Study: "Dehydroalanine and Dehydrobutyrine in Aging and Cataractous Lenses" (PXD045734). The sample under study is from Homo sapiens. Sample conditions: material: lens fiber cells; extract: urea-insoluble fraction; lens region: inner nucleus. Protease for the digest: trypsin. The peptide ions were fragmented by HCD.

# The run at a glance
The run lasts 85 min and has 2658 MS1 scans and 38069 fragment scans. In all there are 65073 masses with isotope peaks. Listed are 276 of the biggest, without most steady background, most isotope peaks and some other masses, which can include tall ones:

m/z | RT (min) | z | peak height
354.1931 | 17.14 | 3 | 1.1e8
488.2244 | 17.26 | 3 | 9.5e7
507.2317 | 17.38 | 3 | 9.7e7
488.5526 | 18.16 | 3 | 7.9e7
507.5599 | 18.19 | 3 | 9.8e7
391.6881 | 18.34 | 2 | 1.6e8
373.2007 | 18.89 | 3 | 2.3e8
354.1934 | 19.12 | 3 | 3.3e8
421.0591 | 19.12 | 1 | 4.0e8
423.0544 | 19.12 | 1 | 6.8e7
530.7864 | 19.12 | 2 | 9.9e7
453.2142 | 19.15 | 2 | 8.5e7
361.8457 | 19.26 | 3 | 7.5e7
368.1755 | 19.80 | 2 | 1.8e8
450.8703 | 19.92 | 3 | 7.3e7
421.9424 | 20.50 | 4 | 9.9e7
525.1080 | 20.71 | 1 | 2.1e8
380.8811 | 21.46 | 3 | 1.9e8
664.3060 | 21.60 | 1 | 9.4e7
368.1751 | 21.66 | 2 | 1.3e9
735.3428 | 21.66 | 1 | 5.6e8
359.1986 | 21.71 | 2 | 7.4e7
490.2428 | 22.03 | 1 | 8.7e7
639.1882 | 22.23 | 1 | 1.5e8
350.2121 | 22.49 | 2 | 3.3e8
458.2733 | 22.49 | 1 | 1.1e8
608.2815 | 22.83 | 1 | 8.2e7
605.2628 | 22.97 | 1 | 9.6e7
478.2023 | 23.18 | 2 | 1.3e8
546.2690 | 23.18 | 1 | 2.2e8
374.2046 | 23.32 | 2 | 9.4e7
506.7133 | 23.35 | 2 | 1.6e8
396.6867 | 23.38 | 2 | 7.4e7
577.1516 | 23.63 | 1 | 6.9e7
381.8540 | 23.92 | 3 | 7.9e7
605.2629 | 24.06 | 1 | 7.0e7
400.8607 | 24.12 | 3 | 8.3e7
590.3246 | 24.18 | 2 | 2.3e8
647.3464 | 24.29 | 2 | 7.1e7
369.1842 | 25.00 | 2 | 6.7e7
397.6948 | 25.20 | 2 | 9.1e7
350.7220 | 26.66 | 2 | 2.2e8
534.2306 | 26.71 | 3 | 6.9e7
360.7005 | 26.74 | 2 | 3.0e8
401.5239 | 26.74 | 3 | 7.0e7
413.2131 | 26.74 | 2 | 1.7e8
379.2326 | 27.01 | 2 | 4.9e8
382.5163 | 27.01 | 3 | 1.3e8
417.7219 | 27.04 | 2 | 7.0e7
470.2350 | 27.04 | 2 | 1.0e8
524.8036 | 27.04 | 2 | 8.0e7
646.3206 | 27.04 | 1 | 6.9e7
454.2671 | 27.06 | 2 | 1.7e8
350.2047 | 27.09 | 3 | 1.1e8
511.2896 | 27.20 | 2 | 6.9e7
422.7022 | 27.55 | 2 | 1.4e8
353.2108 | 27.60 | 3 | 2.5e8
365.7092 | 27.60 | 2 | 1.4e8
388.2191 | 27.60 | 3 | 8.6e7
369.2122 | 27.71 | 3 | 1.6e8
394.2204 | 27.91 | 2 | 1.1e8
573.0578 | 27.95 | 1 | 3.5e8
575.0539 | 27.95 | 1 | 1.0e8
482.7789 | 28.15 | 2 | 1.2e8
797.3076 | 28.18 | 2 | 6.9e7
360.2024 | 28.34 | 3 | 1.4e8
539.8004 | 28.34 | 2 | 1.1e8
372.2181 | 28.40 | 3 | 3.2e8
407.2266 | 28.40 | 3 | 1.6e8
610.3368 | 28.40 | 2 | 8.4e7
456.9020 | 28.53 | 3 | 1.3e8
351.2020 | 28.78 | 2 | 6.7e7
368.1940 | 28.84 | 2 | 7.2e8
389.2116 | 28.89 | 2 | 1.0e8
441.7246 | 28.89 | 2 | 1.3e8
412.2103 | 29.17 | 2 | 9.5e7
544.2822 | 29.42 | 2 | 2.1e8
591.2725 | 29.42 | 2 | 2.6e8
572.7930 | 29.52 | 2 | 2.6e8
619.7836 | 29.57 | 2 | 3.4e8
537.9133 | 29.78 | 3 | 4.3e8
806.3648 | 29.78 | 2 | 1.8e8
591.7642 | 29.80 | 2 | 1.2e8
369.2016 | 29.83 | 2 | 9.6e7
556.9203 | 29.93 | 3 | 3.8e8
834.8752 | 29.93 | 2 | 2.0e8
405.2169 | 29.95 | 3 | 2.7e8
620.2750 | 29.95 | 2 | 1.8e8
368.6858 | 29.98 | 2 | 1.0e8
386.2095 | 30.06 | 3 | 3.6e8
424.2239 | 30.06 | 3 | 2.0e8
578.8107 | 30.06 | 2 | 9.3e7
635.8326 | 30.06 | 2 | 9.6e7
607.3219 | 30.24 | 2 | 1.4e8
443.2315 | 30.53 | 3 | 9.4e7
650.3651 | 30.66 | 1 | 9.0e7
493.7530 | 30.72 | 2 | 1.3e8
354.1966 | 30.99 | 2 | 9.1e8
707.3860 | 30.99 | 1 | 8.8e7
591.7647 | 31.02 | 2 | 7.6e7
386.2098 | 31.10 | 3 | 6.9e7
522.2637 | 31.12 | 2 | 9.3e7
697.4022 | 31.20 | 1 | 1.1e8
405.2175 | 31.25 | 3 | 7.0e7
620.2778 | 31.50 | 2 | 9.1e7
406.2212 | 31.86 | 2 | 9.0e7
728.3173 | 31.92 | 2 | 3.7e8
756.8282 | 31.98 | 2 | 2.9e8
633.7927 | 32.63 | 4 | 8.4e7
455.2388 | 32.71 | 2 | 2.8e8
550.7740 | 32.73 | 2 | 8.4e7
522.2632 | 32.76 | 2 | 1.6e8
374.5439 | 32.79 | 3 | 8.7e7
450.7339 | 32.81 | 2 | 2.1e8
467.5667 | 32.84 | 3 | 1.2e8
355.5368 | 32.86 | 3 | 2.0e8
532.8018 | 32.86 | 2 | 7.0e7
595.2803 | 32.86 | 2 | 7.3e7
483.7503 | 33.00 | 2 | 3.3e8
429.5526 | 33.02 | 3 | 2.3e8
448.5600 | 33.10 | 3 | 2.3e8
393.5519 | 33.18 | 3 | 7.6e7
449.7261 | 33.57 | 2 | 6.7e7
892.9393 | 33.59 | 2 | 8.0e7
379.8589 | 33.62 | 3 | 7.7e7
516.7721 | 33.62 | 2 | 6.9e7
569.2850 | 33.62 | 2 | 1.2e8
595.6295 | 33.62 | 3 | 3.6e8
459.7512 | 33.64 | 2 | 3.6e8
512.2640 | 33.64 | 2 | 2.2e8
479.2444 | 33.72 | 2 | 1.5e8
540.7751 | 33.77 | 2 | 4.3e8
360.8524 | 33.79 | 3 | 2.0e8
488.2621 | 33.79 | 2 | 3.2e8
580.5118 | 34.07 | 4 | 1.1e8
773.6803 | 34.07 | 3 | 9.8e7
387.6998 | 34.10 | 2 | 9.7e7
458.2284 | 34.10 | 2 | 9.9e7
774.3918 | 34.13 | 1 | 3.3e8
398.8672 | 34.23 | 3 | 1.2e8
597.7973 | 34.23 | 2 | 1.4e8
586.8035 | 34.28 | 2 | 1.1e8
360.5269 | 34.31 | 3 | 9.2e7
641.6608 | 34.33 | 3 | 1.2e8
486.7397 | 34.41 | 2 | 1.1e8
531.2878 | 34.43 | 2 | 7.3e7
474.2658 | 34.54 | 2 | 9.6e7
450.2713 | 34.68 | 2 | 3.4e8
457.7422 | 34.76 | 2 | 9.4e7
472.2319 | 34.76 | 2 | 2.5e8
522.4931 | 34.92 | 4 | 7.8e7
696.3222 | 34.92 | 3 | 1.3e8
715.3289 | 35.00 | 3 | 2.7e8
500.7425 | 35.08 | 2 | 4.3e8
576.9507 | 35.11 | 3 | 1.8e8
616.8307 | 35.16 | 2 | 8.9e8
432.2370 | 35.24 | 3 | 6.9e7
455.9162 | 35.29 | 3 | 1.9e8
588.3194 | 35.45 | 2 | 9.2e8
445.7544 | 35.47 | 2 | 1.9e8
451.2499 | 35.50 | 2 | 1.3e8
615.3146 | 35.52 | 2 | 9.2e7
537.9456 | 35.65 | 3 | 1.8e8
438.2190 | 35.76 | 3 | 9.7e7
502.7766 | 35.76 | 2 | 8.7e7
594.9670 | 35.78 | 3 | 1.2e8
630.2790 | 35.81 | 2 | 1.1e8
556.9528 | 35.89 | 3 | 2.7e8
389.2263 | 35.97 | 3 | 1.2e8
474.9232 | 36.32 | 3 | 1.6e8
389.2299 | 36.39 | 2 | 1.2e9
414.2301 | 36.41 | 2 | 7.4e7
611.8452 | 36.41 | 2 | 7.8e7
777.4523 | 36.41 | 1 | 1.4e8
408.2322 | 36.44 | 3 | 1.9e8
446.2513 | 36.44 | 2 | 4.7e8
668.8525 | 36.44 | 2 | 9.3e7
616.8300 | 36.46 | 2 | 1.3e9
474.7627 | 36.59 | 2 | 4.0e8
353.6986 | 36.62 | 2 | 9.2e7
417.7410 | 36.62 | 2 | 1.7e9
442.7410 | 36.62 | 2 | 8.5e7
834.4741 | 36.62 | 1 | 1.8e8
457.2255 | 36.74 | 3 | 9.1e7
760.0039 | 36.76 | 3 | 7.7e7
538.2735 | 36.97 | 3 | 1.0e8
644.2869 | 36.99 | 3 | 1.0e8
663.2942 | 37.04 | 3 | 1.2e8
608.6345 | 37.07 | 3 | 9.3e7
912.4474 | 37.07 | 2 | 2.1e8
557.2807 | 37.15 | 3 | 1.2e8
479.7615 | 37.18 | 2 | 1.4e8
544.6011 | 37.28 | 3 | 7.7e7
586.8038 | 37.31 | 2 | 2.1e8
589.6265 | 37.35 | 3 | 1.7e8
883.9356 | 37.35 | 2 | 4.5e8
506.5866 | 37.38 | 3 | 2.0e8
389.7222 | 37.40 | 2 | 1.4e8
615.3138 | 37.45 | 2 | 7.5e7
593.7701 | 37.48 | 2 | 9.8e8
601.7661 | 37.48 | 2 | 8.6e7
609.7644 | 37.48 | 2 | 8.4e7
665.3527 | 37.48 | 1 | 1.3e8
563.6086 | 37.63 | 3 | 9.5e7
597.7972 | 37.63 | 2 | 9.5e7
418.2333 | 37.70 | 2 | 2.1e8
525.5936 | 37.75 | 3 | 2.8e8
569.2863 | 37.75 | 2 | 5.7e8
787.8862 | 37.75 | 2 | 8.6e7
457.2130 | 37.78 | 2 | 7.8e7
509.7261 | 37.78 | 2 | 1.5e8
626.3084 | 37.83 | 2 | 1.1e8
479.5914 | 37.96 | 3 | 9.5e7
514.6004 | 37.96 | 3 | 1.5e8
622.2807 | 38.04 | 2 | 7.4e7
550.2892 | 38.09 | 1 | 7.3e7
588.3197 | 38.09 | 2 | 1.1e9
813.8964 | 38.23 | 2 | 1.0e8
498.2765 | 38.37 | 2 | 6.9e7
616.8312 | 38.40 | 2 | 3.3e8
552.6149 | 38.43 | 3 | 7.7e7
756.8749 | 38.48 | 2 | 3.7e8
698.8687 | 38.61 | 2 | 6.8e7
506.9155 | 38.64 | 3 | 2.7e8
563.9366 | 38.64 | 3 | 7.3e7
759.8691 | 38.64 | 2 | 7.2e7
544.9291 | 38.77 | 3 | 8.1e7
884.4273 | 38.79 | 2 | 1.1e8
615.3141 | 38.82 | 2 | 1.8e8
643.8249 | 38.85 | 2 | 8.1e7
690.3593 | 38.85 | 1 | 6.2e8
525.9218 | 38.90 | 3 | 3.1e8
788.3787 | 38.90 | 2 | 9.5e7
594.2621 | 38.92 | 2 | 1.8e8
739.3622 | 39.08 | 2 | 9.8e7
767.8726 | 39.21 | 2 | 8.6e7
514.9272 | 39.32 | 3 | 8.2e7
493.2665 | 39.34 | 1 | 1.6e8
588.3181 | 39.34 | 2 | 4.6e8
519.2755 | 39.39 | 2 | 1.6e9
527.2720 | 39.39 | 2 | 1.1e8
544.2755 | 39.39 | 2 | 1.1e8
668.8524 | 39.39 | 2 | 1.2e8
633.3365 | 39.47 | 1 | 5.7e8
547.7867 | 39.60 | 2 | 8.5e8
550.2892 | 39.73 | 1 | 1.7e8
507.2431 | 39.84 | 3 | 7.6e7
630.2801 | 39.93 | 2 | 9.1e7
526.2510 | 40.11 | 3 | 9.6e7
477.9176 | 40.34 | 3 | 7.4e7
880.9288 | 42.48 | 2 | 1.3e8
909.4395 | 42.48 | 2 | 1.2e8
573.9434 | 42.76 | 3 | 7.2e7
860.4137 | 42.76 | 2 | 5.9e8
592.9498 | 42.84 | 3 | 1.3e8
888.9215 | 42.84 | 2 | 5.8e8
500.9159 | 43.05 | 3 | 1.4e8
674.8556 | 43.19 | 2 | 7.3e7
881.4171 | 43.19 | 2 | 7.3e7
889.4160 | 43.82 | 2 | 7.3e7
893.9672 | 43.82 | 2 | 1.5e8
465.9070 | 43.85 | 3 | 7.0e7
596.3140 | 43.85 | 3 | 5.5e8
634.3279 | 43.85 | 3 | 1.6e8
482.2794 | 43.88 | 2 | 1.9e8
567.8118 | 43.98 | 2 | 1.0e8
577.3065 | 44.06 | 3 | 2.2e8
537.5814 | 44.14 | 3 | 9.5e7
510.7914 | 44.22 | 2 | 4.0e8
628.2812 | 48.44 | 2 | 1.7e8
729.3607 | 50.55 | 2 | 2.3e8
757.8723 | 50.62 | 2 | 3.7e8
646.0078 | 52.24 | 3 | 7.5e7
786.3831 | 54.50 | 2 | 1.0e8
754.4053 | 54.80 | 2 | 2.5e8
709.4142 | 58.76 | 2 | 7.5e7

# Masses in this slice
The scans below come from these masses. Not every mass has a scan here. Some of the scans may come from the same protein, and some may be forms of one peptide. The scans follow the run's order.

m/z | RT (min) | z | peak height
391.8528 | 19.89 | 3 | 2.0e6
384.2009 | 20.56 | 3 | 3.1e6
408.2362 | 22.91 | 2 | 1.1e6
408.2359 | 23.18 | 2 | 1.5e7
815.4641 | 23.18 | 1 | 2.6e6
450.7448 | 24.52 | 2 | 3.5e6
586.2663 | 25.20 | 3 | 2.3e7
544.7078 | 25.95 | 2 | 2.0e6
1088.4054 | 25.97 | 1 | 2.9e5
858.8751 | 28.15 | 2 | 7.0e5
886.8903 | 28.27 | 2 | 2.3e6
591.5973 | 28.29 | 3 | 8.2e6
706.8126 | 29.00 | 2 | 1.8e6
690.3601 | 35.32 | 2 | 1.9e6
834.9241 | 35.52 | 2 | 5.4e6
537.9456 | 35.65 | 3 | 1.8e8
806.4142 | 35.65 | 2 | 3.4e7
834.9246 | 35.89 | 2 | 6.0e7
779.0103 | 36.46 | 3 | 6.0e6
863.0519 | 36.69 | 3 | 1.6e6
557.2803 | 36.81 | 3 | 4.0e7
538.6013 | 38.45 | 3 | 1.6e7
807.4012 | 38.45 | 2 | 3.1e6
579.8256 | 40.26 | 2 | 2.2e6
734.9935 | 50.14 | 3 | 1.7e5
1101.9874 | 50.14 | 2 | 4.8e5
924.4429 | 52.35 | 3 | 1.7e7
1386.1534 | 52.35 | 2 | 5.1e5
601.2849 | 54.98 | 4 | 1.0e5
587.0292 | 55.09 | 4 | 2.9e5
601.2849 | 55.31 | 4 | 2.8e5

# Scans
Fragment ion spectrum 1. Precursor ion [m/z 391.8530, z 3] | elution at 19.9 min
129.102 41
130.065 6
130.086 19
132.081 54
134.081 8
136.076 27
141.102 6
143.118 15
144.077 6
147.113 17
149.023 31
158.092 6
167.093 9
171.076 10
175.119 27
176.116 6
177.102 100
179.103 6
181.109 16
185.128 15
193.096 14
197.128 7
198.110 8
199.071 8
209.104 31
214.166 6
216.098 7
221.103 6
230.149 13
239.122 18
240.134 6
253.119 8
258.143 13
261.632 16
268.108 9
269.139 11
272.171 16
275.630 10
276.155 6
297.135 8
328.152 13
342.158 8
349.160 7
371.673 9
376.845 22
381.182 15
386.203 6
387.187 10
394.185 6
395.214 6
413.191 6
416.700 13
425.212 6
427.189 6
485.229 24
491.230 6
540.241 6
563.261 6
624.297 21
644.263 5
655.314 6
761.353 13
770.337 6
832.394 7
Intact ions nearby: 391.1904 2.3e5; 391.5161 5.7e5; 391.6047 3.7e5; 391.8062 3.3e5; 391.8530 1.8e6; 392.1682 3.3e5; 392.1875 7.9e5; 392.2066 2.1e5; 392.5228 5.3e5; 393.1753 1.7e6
Shortlist: {"EKPD[Carbamidomethyl]QDAEGK": "very low", "EKPDQD[Carbamidomethyl]AEGK": "very low"}
From: Brain acid soluble protein 1 (BASP1, P80723), if the peptide is right
Fragment annotation, taking the likeliest candidate: 147.113 y1; 167.093 y3²⁺; 258.143 b2; 655.314 b5; 328.152 b5²⁺; 770.337 b6; 129.102 y1-H2O; 130.086 y1-NH3; 386.203 y4-H2O; 387.187 y4-NH3; 240.134 b2-H2O; 230.149 a2

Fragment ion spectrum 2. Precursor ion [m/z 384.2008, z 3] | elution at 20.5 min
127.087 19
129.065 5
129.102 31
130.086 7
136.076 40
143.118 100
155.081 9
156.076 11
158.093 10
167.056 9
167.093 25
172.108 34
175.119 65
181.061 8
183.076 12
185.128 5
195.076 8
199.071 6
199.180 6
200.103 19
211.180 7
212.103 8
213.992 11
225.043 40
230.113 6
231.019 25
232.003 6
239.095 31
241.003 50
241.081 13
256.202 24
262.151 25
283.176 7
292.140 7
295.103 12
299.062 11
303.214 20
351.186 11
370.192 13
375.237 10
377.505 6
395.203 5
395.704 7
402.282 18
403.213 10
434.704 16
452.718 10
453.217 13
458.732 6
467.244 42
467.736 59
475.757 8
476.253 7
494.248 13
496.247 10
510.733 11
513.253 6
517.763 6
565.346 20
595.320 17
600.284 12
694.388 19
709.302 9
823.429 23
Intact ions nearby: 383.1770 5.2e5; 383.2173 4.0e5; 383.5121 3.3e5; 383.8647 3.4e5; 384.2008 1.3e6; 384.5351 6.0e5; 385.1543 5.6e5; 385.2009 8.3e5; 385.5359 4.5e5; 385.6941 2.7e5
Shortlist: {"[Carbamidomethyl]-AAQEEYVKR": "medium"}
From: Fructose-bisphosphate aldolase A (ALDOA, P04075), if the peptide is right
Fragment annotation: 175.119 y1; 303.214 y2; 402.282 y3; 565.346 y4; 283.176 y4²⁺; 694.388 y5; 823.429 y6; 476.253 y7²⁺; 129.065 b1; 200.103 b2; 158.093 y1-NH3; 403.213 y6-H2O²⁺; 467.244 y7-H2O²⁺; 467.736 y7-NH3²⁺; 172.108 a2; 136.076 imm. Y

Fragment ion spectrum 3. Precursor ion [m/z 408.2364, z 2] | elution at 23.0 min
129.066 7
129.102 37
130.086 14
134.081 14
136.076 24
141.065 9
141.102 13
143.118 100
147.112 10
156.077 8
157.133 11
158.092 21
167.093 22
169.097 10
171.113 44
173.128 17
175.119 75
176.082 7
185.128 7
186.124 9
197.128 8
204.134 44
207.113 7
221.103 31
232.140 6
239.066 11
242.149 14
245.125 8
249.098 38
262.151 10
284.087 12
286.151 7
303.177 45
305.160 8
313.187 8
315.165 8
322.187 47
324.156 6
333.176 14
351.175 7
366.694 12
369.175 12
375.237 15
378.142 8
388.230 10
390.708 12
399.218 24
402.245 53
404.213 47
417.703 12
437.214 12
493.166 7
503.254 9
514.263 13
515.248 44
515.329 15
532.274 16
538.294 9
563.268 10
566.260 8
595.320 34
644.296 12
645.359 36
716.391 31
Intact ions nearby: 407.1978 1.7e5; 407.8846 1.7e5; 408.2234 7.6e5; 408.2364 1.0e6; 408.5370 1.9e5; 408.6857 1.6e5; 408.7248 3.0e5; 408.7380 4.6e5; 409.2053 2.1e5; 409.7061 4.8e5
Shortlist: {"VALQAE[Carbamidomethyl]K": "medium"}
From: Pterin-4-alpha-carbinolamine dehydratase (PCBD1, P61457) (or a close relative), if the peptide is right
Fragment annotation: 147.112 y1; 333.176 y2; 404.213 y3; 532.274 y4; 645.359 y5; 716.391 y6; 171.113 b2; 129.102 y1-H2O; 130.086 y1-NH3; 315.165 y2-H2O; 514.263 y4-H2O; 515.248 y4-NH3; 143.118 a2; 313.187 internal ALQ

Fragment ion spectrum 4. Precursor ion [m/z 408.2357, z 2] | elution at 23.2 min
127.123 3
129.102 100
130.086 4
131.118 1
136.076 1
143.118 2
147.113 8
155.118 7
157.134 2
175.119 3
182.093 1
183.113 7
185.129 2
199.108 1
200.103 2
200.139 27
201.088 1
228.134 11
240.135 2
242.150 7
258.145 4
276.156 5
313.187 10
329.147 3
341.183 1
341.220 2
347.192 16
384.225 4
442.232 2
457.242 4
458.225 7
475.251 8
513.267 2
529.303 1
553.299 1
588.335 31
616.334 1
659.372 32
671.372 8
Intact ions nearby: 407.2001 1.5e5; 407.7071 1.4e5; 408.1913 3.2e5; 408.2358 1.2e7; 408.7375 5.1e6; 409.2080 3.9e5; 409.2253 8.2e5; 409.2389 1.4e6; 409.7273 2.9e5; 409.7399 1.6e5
Shortlist: {"[Carbamidomethyl]-VALQAEK": "fairly high"}
From: Pterin-4-alpha-carbinolamine dehydratase (PCBD1, P61457) (or a close relative)
Fragment annotation: 147.113 y1; 276.156 y2; 347.192 y3; 475.251 y4; 588.335 y5; 659.372 y6; 228.134 b2; 341.220 b3; 130.086 y1-NH3; 258.145 y2-H2O; 457.242 y4-H2O; 458.225 y4-NH3; 129.102 a1; 200.139 a2; 157.134 internal AL-CO; 185.129 internal AL; 200.103 internal QA; 201.088 internal AE; 242.150 internal LQ; 313.187 internal ALQ; 329.147 internal QAE; 384.225 internal ALQA; 442.232 internal LQAE

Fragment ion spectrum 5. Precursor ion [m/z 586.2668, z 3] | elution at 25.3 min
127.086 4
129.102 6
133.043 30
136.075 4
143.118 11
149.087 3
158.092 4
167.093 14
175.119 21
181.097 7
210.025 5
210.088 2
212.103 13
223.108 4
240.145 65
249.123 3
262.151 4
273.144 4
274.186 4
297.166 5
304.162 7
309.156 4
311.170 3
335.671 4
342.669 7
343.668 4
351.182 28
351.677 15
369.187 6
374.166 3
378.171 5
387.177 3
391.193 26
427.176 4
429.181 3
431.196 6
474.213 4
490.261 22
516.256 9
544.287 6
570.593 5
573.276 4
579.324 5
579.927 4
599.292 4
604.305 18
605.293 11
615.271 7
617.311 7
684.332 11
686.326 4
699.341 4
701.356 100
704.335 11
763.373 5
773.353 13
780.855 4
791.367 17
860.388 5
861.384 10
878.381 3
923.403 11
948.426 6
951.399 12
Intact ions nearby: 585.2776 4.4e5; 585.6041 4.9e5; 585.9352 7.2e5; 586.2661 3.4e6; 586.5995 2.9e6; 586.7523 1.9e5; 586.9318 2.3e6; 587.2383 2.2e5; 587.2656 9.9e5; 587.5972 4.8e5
Shortlist: {"[Carbamidomethyl]-RMEFTSSC[Carbamidomethyl]PNVSER": "low", "RME[Carbamidomethyl]FTSSC[Carbamidomethyl]PNVSER": "very low", "RM[Carbamidomethyl]EFTSSC[Carbamidomethyl]PNVSER": "very low"}
From: Beta-crystallin A3 (CRYBA1, P05813), if the peptide is right
Fragment annotation, taking the likeliest candidate: 175.119 y1; 304.162 y2; 391.193 y3; 490.261 y4; 604.305 y5; 701.356 y6; 351.182 y6²⁺; 861.384 y7; 431.196 y7²⁺; 948.426 y8; 474.213 b3; 158.092 y1-NH3; 374.166 y3-NH3; 684.332 y6-NH3; 342.669 y6-NH3²⁺; 878.381 b7-H2O; 212.103 internal PN; 249.123 internal FT; 311.170 internal PNV; 133.043 imm. C(cam)

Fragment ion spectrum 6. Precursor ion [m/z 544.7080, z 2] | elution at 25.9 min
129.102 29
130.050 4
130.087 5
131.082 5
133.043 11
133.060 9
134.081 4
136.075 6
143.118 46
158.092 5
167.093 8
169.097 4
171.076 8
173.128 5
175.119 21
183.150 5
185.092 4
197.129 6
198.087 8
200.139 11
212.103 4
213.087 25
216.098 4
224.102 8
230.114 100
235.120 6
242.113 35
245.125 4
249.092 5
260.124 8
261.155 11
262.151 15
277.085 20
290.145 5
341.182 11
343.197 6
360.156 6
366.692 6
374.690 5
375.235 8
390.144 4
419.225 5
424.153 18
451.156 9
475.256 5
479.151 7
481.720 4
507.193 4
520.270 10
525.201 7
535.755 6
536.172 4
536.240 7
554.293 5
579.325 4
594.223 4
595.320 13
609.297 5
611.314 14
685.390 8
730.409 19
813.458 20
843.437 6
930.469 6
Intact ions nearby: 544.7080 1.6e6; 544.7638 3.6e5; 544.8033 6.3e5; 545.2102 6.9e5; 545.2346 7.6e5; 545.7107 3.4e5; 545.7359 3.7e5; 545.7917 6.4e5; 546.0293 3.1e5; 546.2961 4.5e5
Shortlist: {"M[Oxidation]EFTSSC[Carbamidomethyl]PN": "high"}
From: Beta-crystallin A3 (CRYBA1, P05813)
Fragment annotation: 133.060 y1; 230.114 y2; 390.144 y3; 277.085 b2; 424.153 b3; 525.201 b4; 212.103 y2-H2O; 213.087 y2-NH3; 360.156 b3-CH4SO; 507.193 b4-H2O; 594.223 b5-H2O; 249.092 a2; 133.043 imm. C(cam)

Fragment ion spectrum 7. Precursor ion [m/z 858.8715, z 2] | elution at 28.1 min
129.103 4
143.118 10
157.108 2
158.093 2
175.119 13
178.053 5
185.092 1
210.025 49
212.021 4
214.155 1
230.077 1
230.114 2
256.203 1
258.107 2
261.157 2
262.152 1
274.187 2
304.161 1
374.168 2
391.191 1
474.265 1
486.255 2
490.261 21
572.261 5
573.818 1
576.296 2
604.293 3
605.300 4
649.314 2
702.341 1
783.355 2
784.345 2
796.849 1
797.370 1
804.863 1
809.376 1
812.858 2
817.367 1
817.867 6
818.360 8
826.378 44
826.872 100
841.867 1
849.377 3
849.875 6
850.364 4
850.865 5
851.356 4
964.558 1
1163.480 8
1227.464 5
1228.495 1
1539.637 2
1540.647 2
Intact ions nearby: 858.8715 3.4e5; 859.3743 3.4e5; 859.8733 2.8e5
Shortlist: {"RM[Oxidation]EFTSSC[Carbamidomethyl]PN[Deamidated]VSER": "fairly high"}
From: Beta-crystallin A3 (CRYBA1, P05813)
Fragment annotation: 175.119 y1; 304.161 y2; 391.191 y3; 490.261 y4; 702.341 y6; 1227.464 b10; 157.108 y1-H2O; 158.093 y1-NH3; 374.168 y3-NH3; 1163.480 b10-CH4SO; 826.872 prec-CH4SO²⁺

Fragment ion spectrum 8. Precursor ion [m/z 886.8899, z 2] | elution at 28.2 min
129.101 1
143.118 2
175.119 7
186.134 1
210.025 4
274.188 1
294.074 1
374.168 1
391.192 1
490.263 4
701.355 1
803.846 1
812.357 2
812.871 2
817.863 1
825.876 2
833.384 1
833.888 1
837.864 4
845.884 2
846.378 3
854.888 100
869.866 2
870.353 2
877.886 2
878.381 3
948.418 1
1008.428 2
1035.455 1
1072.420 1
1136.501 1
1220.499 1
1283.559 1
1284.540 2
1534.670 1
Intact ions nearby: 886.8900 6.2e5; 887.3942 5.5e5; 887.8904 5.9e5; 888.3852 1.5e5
Relative to scan 7, this peptide measures about 56.04 Da heavier. Recurring here: that scan's y1, y3 and y4.
Shortlist: {"[Carbamidomethyl]-RM[Oxidation]EFTSSC[Carbamidomethyl]PNVSER": "medium"}
From: Beta-crystallin A3 (CRYBA1, P05813), if the peptide is right
Fragment annotation: 175.119 y1; 391.192 y3; 490.263 y4; 701.355 y6; 948.418 y8; 1035.455 y9; 1136.501 y10; 1283.559 y11; 1072.420 b8; 374.168 y3-NH3; 186.134 a1; 854.888 prec-CH4SO²⁺; 877.886 prec-H2O²⁺; 878.381 prec-NH3²⁺

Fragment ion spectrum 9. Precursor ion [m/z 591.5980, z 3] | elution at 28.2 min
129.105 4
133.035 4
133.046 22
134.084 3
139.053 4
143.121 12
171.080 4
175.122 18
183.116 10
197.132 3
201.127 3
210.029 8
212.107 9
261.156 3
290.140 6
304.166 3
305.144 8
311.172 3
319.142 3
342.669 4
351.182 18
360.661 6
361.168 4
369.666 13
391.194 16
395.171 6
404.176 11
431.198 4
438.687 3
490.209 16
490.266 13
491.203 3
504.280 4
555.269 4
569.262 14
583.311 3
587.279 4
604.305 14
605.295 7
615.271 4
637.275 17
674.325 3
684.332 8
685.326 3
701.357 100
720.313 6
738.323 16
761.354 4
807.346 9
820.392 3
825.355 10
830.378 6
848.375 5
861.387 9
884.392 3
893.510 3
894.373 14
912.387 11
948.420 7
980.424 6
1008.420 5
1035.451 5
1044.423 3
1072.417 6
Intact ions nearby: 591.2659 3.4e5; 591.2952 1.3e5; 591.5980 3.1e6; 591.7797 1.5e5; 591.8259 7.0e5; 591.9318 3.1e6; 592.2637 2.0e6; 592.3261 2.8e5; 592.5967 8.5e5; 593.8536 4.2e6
Shortlist: {"[Carbamidomethyl]-RM[Oxidation]EFTSSC[Carbamidomethyl]PNVSER": "fairly high"}
From: Beta-crystallin A3 (CRYBA1, P05813)
Fragment annotation: 391.194 y3; 490.266 y4; 604.305 y5; 701.357 y6; 351.182 y6²⁺; 861.387 y7; 431.198 y7²⁺; 948.420 y8; 1035.451 y9; 361.168 b2; 490.209 b3; 637.275 b4; 319.142 b4²⁺; 738.323 b5; 369.666 b5²⁺; 825.355 b6; 912.387 b7; 1072.417 b8; 587.279 y5-NH3; 684.332 y6-NH3; 342.669 y6-NH3²⁺; 674.325 b5-CH4SO; 720.313 b5-H2O; 360.661 b5-H2O²⁺; 761.354 b6-CH4SO; 807.346 b6-H2O; 404.176 b6-H2O²⁺; 894.373 b7-H2O; 1008.420 b8-CH4SO; 884.392 a7; 1044.423 a8; 311.172 internal PNV

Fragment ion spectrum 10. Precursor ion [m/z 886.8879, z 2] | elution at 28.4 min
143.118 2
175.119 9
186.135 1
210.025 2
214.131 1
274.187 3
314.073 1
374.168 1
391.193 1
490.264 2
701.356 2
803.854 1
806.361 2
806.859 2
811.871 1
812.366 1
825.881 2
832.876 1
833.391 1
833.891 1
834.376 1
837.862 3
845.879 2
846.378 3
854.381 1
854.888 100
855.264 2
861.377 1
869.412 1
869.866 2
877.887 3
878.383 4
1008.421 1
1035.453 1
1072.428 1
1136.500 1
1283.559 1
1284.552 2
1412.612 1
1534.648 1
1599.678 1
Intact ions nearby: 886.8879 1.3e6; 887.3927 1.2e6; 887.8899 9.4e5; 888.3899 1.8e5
Same neutral mass as scan 9, at another charge and at about the same time. Shared peaks include that scan's b8, y3, y4, y6, y7 and y9.
Shortlist: {"[Carbamidomethyl]-RM[Oxidation]EFTSSC[Carbamidomethyl]PNVSER": "fairly high"}
From: Beta-crystallin A3 (CRYBA1, P05813)
Fragment annotation: 175.119 y1; 391.193 y3; 490.264 y4; 701.356 y6; 861.377 y7; 1035.453 y9; 1136.500 y10; 1283.559 y11; 1412.612 y12; 214.131 b1; 1072.428 b8; 374.168 y3-NH3; 1008.421 b8-CH4SO; 186.135 a1; 854.888 prec-CH4SO²⁺; 877.887 prec-H2O²⁺; 878.383 prec-NH3²⁺; 1284.552 y11 13C

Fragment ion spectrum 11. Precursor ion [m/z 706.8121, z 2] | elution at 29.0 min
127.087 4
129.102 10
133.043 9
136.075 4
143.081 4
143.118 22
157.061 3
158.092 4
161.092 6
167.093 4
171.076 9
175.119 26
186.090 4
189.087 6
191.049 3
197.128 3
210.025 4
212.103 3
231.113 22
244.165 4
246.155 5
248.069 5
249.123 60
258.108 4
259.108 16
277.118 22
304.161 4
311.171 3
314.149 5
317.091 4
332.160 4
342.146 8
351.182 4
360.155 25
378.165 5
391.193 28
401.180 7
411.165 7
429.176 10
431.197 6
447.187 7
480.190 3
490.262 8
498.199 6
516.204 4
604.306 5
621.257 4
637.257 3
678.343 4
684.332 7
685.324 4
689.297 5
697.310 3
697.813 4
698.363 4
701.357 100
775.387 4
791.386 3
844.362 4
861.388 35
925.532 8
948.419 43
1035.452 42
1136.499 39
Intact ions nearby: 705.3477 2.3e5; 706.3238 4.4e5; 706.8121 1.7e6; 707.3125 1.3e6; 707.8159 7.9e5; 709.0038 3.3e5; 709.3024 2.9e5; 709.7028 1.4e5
Compared with scan 10, this peptide measures about 360.15 Da lighter. The peaks in common include scan 10's y1, y3, y4, y6, y7, y9 and y10.
Shortlist: {"EFTSSC[Carbamidomethyl]PNVSER": "high"}
From: Beta-crystallin A3 (CRYBA1, P05813)
Fragment annotation: 175.119 y1; 304.161 y2; 391.193 y3; 490.262 y4; 604.306 y5; 701.357 y6; 351.182 y6²⁺; 861.388 y7; 431.197 y7²⁺; 948.419 y8; 1035.452 y9; 1136.499 y10; 277.118 b2; 378.165 b3; 158.092 y1-NH3; 684.332 y6-NH3; 844.362 y7-NH3; 259.108 b2-H2O; 360.155 b3-H2O; 447.187 b4-H2O; 249.123 a2; 161.092 internal TS-CO; 171.076 internal TS-H2O; 189.087 internal TS; 212.103 internal PN; 248.069 internal SC[Carbamidomethyl]; 311.171 internal PNV; 133.043 imm. C(cam)

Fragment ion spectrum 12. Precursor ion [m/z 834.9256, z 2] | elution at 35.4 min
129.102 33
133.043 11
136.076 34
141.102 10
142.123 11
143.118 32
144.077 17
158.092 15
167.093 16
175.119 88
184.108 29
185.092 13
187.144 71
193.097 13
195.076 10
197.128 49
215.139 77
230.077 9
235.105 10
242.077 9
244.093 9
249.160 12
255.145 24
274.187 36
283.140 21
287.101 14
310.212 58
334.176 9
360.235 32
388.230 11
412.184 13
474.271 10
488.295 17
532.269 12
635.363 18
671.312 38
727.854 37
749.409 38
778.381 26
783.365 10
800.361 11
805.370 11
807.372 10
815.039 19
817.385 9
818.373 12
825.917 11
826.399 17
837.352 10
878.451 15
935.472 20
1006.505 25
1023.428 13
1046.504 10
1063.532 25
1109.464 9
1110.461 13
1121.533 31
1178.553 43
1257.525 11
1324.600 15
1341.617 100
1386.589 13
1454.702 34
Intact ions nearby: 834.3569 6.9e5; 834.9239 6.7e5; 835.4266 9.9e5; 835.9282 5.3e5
Shortlist: {"ITIYDQE[Carbamidomethyl]NFQGKR": "medium"}
From: Beta-crystallin A3 (CRYBA1, P05813), if the peptide is right
Fragment annotation: 175.119 y1; 360.235 y3; 488.295 y4; 635.363 y5; 749.409 y6; 935.472 y7; 1063.532 y8; 532.269 y8²⁺; 1178.553 y9; 1341.617 y10; 671.312 y10²⁺; 1454.702 y11; 727.854 y11²⁺; 778.381 y12²⁺; 215.139 b2; 158.092 y1-NH3; 1046.504 y8-NH3; 1324.600 y10-NH3; 197.128 b2-H2O; 310.212 b3-H2O; 187.144 a2; 825.917 prec-H2O²⁺; 826.399 prec-NH3²⁺; 244.093 internal DQ; 136.076 imm. Y

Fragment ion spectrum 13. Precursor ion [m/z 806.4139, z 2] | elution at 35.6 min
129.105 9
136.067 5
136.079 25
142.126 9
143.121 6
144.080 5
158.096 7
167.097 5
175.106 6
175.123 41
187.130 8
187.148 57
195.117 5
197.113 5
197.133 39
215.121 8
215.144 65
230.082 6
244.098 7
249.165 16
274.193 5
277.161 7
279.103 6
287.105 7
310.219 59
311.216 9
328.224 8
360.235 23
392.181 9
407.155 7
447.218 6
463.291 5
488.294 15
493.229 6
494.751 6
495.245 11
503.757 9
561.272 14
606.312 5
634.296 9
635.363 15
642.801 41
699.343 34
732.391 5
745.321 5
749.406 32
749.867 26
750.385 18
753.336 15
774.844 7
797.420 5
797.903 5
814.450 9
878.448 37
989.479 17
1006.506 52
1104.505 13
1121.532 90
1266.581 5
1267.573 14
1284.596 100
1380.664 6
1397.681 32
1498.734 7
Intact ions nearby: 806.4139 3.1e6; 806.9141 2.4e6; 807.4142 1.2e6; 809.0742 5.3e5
Shortlist: {"ITIYDQENFQGKR": "high"}
From: Beta-crystallin A3 (CRYBA1, P05813)
Fragment annotation: 360.235 y3; 488.294 y4; 635.363 y5; 749.406 y6; 878.448 y7; 1006.506 y8; 503.757 y8²⁺; 1121.532 y9; 561.272 y9²⁺; 1284.596 y10; 642.801 y10²⁺; 1397.681 y11; 699.343 y11²⁺; 1498.734 y12; 749.867 y12²⁺; 328.224 b3; 606.312 b5; 989.479 y8-NH3; 494.751 y8-H2O²⁺; 495.245 y8-NH3²⁺; 1104.505 y9-NH3; 1266.581 y10-H2O; 1267.573 y10-NH3; 1380.664 y11-NH3; 797.903 prec-NH3²⁺; 392.181 internal IYD; 407.155 internal YDQ; 493.229 internal TIYD

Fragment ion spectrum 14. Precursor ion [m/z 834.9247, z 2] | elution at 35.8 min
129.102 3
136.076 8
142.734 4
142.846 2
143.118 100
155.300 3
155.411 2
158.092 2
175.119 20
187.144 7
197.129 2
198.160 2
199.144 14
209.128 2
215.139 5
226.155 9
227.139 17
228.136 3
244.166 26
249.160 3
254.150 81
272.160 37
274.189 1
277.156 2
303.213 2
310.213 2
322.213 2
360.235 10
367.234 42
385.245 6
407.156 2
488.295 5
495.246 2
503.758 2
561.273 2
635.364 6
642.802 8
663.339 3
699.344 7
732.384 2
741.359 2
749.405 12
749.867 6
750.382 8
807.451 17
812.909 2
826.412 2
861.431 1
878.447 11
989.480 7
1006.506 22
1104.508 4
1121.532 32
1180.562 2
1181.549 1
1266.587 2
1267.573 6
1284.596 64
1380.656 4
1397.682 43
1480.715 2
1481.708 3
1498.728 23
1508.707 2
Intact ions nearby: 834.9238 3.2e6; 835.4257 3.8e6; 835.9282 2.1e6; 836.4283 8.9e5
Relative to scan 13, this peptide measures about 57.02 Da heavier. The peaks in common include scan 13's y9, y9²⁺, y10, y10²⁺, y11, y11²⁺, y12 and y12²⁺. Shifted by that mass: that scan's b3 to 385.245, b5 to 663.339.
Shortlist: {"[Carbamidomethyl]-ITIYDQENFQGKR": "medium"}
From: Beta-crystallin A3 (CRYBA1, P05813), if the peptide is right
Fragment annotation: 175.119 y1; 303.213 y2; 360.235 y3; 488.295 y4; 635.364 y5; 749.405 y6; 878.447 y7; 1006.506 y8; 503.758 y8²⁺; 1121.532 y9; 561.273 y9²⁺; 1284.596 y10; 642.802 y10²⁺; 1397.682 y11; 699.344 y11²⁺; 1498.728 y12; 749.867 y12²⁺; 272.160 b2; 385.245 b3; 663.339 b5; 1181.549 b9; 158.092 y1-NH3; 732.384 y6-NH3; 989.480 y8-NH3; 495.246 y8-NH3²⁺; 1104.508 y9-NH3; 1266.587 y10-H2O; 1267.573 y10-NH3; 1380.656 y11-NH3; 1480.715 y12-H2O; 1481.708 y12-NH3; 741.359 y12-NH3²⁺; 254.150 b2-H2O; 367.234 b3-H2O; 143.118 a1; 244.166 a2; 826.412 prec-NH3²⁺; 187.144 internal TI-CO; 197.129 internal TI-H2O; 215.139 internal TI; 249.160 internal IY-CO; 277.156 internal IY; 407.156 internal YDQ; 136.076 imm. Y

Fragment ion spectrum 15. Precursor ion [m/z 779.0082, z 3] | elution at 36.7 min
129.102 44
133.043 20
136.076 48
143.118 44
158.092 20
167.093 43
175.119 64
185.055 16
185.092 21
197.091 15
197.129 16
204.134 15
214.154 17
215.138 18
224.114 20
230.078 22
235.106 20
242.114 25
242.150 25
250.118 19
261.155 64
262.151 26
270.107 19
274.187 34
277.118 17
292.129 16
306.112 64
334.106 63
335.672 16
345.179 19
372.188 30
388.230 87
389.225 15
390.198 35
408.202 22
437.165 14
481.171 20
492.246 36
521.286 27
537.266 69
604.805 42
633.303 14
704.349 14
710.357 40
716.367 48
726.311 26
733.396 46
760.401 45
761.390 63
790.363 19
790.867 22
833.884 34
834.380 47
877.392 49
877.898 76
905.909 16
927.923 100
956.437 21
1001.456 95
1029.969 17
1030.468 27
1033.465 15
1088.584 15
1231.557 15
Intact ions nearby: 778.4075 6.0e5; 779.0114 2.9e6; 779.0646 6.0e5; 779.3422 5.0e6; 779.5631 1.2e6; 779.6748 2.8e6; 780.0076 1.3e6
Shortlist: {"[Carbamidomethyl]-M[Oxidation]EFTSSC[Carbamidomethyl]PNVSERSFDNVR": "low", "M[Oxidation]E[Carbamidomethyl]FTSSC[Carbamidomethyl]PNVSERSFDNVR": "very low"}
From: Beta-crystallin A3 (CRYBA1, P05813), if the peptide is right
Fragment annotation, taking the likeliest candidate: 175.119 y1; 274.187 y2; 388.230 y3; 604.805 y10²⁺; 710.357 y12²⁺; 790.363 y13²⁺; 833.884 y14²⁺; 877.392 y15²⁺; 927.923 y16²⁺; 1001.456 y17²⁺; 334.106 b2; 481.171 b3; 158.092 y1-NH3; 633.303 y5-NH3; 270.107 b2-CH4SO; 306.112 a2; 133.043 imm. C(cam); 790.867 y13²⁺ 13C; 834.380 y14²⁺ 13C; 877.898 y15²⁺ 13C

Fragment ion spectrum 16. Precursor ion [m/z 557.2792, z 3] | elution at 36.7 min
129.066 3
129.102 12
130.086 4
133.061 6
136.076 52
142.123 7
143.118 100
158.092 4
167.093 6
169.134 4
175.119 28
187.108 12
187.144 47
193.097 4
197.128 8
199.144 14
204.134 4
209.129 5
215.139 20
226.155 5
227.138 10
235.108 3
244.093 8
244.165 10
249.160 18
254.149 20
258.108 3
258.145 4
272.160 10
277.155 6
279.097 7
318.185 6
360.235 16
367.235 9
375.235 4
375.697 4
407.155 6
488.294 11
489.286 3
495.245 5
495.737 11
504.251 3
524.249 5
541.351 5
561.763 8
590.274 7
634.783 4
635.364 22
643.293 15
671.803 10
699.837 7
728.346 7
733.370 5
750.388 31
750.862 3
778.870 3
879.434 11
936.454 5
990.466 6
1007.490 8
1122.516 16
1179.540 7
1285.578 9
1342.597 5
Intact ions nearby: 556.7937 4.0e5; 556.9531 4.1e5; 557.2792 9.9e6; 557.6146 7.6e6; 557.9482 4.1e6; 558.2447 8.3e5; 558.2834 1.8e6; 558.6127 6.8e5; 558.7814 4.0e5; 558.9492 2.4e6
Shortlist: none found

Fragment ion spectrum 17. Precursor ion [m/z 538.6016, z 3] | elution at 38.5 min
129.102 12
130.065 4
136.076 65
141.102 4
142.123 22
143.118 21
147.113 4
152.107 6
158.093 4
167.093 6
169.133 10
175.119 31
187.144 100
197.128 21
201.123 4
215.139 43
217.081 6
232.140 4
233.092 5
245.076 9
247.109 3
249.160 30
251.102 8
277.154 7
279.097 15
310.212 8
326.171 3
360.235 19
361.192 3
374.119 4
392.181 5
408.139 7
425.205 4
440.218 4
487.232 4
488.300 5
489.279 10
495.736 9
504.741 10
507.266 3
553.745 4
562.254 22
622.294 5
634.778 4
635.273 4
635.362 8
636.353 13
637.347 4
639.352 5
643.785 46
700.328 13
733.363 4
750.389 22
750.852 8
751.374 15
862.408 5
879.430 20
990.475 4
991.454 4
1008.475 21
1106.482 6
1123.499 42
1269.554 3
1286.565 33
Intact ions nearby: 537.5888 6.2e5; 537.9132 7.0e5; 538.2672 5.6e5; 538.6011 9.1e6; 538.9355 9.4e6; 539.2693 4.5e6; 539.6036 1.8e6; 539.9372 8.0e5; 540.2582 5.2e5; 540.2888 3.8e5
Against scan 13, this peptide measures about 1.97 Da heavier. Shared peaks include scan 13's y3. Moved by the same mass, divided by the ion's charge: scan 13's y8 to 1008.475, y8²⁺ to 504.741, y9 to 1123.499, y9²⁺ to 562.254, y10 to 1286.565.
Shortlist: {"ITIYDQ[Deamidated]ENFQ[Deamidated]GKR": "fairly high", "ITIYDQ[Deamidated]EN[Deamidated]FQGKR": "very low"}
From: Beta-crystallin A3 (CRYBA1, P05813)
Fragment annotation, taking the likeliest candidate: 175.119 y1; 360.235 y3; 489.279 y4; 750.389 y6; 879.430 y7; 440.218 y7²⁺; 1008.475 y8; 504.741 y8²⁺; 1123.499 y9; 562.254 y9²⁺; 1286.565 y10; 643.785 y10²⁺; 700.328 y11²⁺; 750.852 y12²⁺; 215.139 b2; 158.093 y1-NH3; 733.363 y6-NH3; 862.408 y7-NH3; 991.454 y8-NH3; 495.736 y8-H2O²⁺; 1106.482 y9-NH3; 553.745 y9-NH3²⁺; 634.778 y10-H2O²⁺; 635.273 y10-NH3²⁺; 197.128 b2-H2O; 310.212 b3-H2O; 187.144 a2; 217.081 internal DQ[Deamidated]-CO; 245.076 internal DQ[Deamidated]; 249.160 internal IY-CO; 251.102 internal YD-CO; 277.154 internal IY; 279.097 internal YD; 374.119 internal DQ[Deamidated]E; 392.181 internal IYD; 408.139 internal YDQ[Deamidated]; 136.076 imm. Y

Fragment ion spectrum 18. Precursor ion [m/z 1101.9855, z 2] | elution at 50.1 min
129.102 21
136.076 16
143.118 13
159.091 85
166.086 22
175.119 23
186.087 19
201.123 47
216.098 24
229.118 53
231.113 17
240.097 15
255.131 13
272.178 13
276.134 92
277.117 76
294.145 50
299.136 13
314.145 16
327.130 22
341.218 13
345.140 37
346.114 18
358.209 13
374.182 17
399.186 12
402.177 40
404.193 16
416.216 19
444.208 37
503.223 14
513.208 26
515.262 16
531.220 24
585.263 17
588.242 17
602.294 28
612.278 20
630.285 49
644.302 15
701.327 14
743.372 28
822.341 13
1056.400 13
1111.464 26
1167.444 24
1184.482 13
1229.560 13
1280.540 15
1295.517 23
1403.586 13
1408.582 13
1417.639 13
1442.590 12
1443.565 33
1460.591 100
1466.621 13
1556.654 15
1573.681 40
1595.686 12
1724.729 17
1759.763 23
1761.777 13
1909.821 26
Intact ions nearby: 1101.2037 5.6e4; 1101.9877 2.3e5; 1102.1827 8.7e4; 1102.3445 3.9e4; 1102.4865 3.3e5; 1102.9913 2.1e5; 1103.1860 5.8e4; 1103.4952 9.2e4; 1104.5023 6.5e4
Shortlist: {"VESGAWIGYEHTSFC[Carbamidomethyl]GQQF": "high"}
From: Beta-crystallin A3 (CRYBA1, P05813)
Fragment annotation: 166.086 y1; 294.145 y2; 1111.464 y9; 1403.586 y11; 1460.591 y12; 1573.681 y13; 1759.763 y14; 229.118 b2; 444.208 b5; 630.285 b6; 743.372 b7; 1229.560 b11; 1417.639 b13; 1724.729 b15; 1909.821 b17; 276.134 y2-H2O; 277.117 y2-NH3; 404.193 y3-H2O; 1442.590 y12-H2O; 1443.565 y12-NH3; 1556.654 y13-NH3; 612.278 b6-H2O; 201.123 a2; 416.216 a5; 602.294 a6; 186.087 internal GQ; 216.098 internal SGA; 314.145 internal GQQ; 345.140 internal ESGA; 402.177 internal SGAW; 531.220 internal YEHT; 136.076 imm. Y; 159.091 imm. W

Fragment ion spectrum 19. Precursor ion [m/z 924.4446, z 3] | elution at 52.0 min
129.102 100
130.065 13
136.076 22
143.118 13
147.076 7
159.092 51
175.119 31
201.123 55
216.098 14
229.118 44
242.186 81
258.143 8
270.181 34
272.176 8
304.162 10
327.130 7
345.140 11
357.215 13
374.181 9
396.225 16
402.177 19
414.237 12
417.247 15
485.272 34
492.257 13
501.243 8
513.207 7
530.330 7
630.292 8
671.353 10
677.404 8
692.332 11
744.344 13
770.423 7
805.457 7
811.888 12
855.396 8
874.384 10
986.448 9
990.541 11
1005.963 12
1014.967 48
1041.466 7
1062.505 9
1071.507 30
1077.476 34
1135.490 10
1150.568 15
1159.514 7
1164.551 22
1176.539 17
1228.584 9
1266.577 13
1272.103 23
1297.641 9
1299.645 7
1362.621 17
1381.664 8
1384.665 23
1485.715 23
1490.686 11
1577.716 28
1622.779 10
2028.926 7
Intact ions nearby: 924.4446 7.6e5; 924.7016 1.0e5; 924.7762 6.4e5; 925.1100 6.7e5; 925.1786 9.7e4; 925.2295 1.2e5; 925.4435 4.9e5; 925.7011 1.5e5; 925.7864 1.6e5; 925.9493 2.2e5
Compared with scan 18, this peptide measures about 568.36 Da heavier. Shared peaks include scan 18's b2 and b6. Shifted by that mass: scan 18's y12 to 2028.926 (y16 here).
Shortlist: {"VESGAWIGYE[Carbamidomethyl]HTSFC[Carbamidomethyl]GQQFILER": "medium"}
From: Beta-crystallin A3 (CRYBA1, P05813), if the peptide is right
Fragment annotation: 175.119 y1; 304.162 y2; 417.247 y3; 530.330 y4; 677.404 y5; 805.457 y6; 990.541 y8; 1150.568 y9; 1297.641 y10; 1384.665 y11; 1485.715 y12; 1622.779 y13; 811.888 y13²⁺; 986.448 y15²⁺; 2028.926 y16; 1014.967 y16²⁺; 1071.507 y17²⁺; 1164.551 y18²⁺; 1228.584 y20²⁺; 1272.103 y21²⁺; 229.118 b2; 630.292 b6; 1005.963 y16-H2O²⁺; 1062.505 y17-H2O²⁺; 201.123 a2; 216.098 internal SGA; 345.140 internal ESGA; 402.177 internal SGAW; 136.076 imm. Y; 159.092 imm. W

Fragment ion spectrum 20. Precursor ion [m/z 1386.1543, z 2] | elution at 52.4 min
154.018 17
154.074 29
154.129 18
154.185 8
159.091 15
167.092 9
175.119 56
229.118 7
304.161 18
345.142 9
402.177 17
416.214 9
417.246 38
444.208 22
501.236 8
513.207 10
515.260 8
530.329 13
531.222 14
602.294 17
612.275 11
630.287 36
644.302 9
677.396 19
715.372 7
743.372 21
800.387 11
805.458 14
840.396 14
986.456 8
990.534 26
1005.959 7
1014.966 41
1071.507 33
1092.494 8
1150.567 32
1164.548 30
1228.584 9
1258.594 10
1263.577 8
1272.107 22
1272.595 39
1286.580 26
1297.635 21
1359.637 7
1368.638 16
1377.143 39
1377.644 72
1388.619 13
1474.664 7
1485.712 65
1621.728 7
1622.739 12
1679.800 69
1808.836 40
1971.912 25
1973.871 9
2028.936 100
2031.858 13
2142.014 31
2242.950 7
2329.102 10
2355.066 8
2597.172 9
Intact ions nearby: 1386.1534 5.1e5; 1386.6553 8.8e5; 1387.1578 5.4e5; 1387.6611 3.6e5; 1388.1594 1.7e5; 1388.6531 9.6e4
Relative to scan 18, this peptide measures about 568.34 Da heavier. Recurring here: scan 18's b2, b5, b6 and b7. Moved by the same mass: that scan's y9 to 1679.800 (y13 here), y11 to 1971.912 (y15 here), y12 to 2028.936 (y16 here), y13 to 2142.014 (y17 here).
Shortlist: {"VESGAWIGYEH[Carbamidomethyl]TSFC[Carbamidomethyl]GQQFILER": "fairly high"}
From: Beta-crystallin A3 (CRYBA1, P05813)
Fragment annotation: 175.119 y1; 304.161 y2; 417.246 y3; 530.329 y4; 677.396 y5; 805.458 y6; 990.534 y8; 1150.567 y9; 1297.635 y10; 1485.712 y12; 1679.800 y13; 840.396 y13²⁺; 1808.836 y14; 1971.912 y15; 986.456 y15²⁺; 2028.936 y16; 1014.966 y16²⁺; 2142.014 y17; 1071.507 y17²⁺; 1164.548 y18²⁺; 1228.584 y20²⁺; 229.118 b2; 444.208 b5; 630.287 b6; 743.372 b7; 800.387 b8; 1092.494 b10; 1286.580 b11; 1474.664 b13; 1621.728 b14; 2355.066 b20; 2597.172 b22; 1005.959 y16-H2O²⁺; 1263.577 y21-NH3²⁺; 612.275 b6-H2O; 416.214 a5; 602.294 a6; 715.372 a7; 1377.143 prec-H2O²⁺; 1377.644 prec-NH3²⁺; 345.142 internal ESGA; 402.177 internal SGAW; 159.091 imm. W; 1622.739 b14 13C

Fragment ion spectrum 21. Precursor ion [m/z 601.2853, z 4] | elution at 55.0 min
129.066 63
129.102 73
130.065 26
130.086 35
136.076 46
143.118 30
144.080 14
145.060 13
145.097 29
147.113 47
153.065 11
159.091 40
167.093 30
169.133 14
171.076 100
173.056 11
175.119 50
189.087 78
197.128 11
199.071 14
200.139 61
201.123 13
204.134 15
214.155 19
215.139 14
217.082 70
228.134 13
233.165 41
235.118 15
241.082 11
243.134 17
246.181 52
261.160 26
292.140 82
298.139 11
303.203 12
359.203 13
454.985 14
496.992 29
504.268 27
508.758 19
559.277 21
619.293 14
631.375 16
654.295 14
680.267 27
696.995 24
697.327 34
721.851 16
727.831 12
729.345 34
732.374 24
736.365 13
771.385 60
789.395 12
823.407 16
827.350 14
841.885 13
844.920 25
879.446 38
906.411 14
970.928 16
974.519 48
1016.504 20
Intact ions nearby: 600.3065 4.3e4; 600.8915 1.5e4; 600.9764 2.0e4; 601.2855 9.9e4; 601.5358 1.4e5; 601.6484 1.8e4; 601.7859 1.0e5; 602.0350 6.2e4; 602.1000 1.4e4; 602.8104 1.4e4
Shortlist: {"TDPH[Carbamidomethyl]LC[Carbamidomethyl]DFLETHFLDEEVK": "low", "TDPHLC[Carbamidomethyl]DFLE[Carbamidomethyl]THFLDEEVK": "very low", "TDPHLC[Carbamidomethyl]D[Carbamidomethyl]FLETHFLDEEVK": "very low"}
From: Ferritin light chain (FTL, P02792), if the peptide is right
Fragment annotation, taking the likeliest candidate: 147.113 y1; 246.181 y2; 504.268 y4; 619.293 y5; 732.374 y6; 879.446 y7; 1016.504 y8; 508.758 y8²⁺; 559.277 y9²⁺; 696.995 y16³⁺; 729.345 y17³⁺; 217.082 b2; 129.102 y1-H2O; 130.086 y1-NH3; 199.071 b2-H2O; 189.087 a2; 827.350 internal PH[Carbamidomethyl]LC[Carbamidomethyl]DF; 697.327 y16³⁺ 13C

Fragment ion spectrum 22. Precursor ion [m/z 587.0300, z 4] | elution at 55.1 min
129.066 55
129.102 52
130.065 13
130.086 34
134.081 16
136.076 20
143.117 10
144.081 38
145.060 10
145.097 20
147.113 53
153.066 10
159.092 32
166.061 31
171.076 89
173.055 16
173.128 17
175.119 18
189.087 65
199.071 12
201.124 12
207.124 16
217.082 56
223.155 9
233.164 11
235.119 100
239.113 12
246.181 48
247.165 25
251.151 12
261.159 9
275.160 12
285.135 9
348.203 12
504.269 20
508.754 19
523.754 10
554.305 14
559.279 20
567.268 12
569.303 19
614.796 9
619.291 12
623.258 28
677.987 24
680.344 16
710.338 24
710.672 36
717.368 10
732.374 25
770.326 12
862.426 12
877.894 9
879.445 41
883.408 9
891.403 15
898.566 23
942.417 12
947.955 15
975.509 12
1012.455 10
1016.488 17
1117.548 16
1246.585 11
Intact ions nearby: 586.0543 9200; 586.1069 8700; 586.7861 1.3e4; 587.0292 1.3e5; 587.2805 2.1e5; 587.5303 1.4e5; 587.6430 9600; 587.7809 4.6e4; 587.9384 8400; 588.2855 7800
Shortlist: {"TDPHLC[Carbamidomethyl]DFLETHFLDEEVK": "high"}
From: Ferritin light chain (FTL, P02792)
Fragment annotation: 147.113 y1; 246.181 y2; 504.269 y4; 619.291 y5; 732.374 y6; 879.445 y7; 508.754 y8²⁺; 1117.548 y9; 559.279 y9²⁺; 1246.585 y10; 680.344 y11²⁺; 891.403 y14²⁺; 947.955 y15²⁺; 677.987 y16³⁺; 710.338 y17³⁺; 217.082 b2; 129.102 y1-H2O; 130.086 y1-NH3; 862.426 y7-NH3; 614.796 y10-H2O²⁺; 199.071 b2-H2O; 189.087 a2; 348.203 internal PHL; 623.258 internal PHLC[Carbamidomethyl]D; 770.326 internal PHLC[Carbamidomethyl]DF; 710.672 y17³⁺ 13C

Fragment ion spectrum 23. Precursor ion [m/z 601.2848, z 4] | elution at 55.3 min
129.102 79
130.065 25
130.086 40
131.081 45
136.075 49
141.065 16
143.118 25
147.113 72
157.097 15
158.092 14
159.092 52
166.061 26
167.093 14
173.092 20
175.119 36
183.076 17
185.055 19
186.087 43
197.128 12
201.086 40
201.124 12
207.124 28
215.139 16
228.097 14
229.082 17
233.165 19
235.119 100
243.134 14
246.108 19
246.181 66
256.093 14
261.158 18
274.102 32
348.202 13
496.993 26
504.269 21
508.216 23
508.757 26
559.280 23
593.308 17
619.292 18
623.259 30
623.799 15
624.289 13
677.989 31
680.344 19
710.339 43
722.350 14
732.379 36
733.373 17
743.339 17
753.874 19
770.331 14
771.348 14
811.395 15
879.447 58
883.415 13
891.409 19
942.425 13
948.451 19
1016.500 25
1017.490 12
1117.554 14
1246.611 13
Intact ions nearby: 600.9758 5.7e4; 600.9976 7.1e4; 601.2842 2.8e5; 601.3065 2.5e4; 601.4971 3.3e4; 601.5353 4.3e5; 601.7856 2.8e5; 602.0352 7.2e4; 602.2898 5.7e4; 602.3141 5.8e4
Relative to scan 22, the neutral mass is about 57.02 Da heavier. The peaks in common include scan 22's y8²⁺, y9, y9²⁺, y10, y11²⁺, y14²⁺, y16³⁺ and y17³⁺. Shifted by that mass: that scan's b2 to 274.102.
Shortlist: {"[Carbamidomethyl]-TDPHLC[Carbamidomethyl]DFLETHFLDEEVK": "low", "TD[Carbamidomethyl]PHLC[Carbamidomethyl]DFLETHFLDEEVK": "very low"}
From: Ferritin light chain (FTL, P02792), if the peptide is right
Fragment annotation, taking the likeliest candidate: 147.113 y1; 246.181 y2; 504.269 y4; 619.292 y5; 732.379 y6; 879.447 y7; 1016.500 y8; 508.757 y8²⁺; 1117.554 y9; 559.280 y9²⁺; 1246.611 y10; 623.799 y10²⁺; 680.344 y11²⁺; 753.874 y12²⁺; 811.395 y13²⁺; 891.409 y14²⁺; 677.989 y16³⁺; 710.339 y17³⁺; 274.102 b2; 508.216 b4; 129.102 y1-H2O; 130.086 y1-NH3; 256.093 b2-H2O; 883.415 b14-H2O²⁺; 131.081 a1; 246.108 a2; 207.124 internal PH-CO; 215.139 internal LE-CO; 233.165 internal FL-CO; 235.119 internal PH; 243.134 internal LE; 261.158 internal FL; 348.202 internal PHL; 623.259 internal PHLC[Carbamidomethyl]D; 770.331 internal PHLC[Carbamidomethyl]DF

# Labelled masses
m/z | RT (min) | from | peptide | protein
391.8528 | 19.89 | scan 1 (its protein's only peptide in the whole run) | EKPD[Carbamidomethyl]QDAEGK (only a guess) | BASP1, if the peptide is right (rests on one peptide)
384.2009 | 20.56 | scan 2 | [Carbamidomethyl]-AAQEEYVKR (uncertain) | ALDOA, if the peptide is right
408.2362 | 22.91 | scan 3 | VALQAE[Carbamidomethyl]K (uncertain) | PCBD1 (or a close relative), if the peptide is right
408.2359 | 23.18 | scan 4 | [Carbamidomethyl]-VALQAEK | PCBD1 (or a close relative)
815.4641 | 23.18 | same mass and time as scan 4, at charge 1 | [Carbamidomethyl]-VALQAEK | PCBD1 (or a close relative)
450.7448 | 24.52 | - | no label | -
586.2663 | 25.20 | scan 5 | [Carbamidomethyl]-RMEFTSSC[Carbamidomethyl]PNVSER (uncertain) | CRYBA1, if the peptide is right
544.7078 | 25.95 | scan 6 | M[Oxidation]EFTSSC[Carbamidomethyl]PN | CRYBA1
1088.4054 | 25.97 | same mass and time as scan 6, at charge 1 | M[Oxidation]EFTSSC[Carbamidomethyl]PN | CRYBA1
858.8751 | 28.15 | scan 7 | RM[Oxidation]EFTSSC[Carbamidomethyl]PN[Deamidated]VSER | CRYBA1
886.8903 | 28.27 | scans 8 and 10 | [Carbamidomethyl]-RM[Oxidation]EFTSSC[Carbamidomethyl]PNVSER | CRYBA1
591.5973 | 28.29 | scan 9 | [Carbamidomethyl]-RM[Oxidation]EFTSSC[Carbamidomethyl]PNVSER | CRYBA1
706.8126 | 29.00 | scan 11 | EFTSSC[Carbamidomethyl]PNVSER | CRYBA1
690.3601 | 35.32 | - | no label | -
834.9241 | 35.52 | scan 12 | ITIYDQE[Carbamidomethyl]NFQGKR (uncertain) | CRYBA1, if the peptide is right
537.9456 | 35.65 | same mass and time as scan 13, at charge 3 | ITIYDQENFQGKR | CRYBA1
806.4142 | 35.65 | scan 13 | ITIYDQENFQGKR | CRYBA1
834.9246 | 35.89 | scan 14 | [Carbamidomethyl]-ITIYDQENFQGKR (uncertain) | CRYBA1, if the peptide is right
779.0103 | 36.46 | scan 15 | [Carbamidomethyl]-M[Oxidation]EFTSSC[Carbamidomethyl]PNVSERSFDNVR (uncertain) | CRYBA1, if the peptide is right
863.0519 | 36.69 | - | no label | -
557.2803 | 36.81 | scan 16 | no label | -
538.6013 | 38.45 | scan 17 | ITIYDQ[Deamidated]ENFQ[Deamidated]GKR (site uncertain) | CRYBA1
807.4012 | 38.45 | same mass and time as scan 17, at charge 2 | ITIYDQ[Deamidated]ENFQ[Deamidated]GKR (site uncertain) | CRYBA1
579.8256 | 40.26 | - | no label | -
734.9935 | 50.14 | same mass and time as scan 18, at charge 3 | VESGAWIGYEHTSFC[Carbamidomethyl]GQQF | CRYBA1
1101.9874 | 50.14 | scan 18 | VESGAWIGYEHTSFC[Carbamidomethyl]GQQF | CRYBA1
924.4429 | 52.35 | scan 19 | VESGAWIGYE[Carbamidomethyl]HTSFC[Carbamidomethyl]GQQFILER (uncertain) | CRYBA1, if the peptide is right
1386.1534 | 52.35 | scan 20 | VESGAWIGYEH[Carbamidomethyl]TSFC[Carbamidomethyl]GQQFILER | CRYBA1
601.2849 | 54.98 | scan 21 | TDPH[Carbamidomethyl]LC[Carbamidomethyl]DFLETHFLDEEVK (only a guess) | FTL, if the peptide is right
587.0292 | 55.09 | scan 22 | TDPHLC[Carbamidomethyl]DFLETHFLDEEVK | FTL
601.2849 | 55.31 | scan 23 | [Carbamidomethyl]-TDPHLC[Carbamidomethyl]DFLETHFLDEEVK (uncertain) | FTL, if the peptide is right

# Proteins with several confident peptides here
- Scans 6, 7, 9, 10, 11, 13, 17, 18 and 20: 6 peptides of Beta-crystallin A3 (CRYBA1, P05813). These scans cover residues 33-58 and 68-90 of its 215 residues. Scans 5, 8, 12, 14, 15 and 19 may belong here too.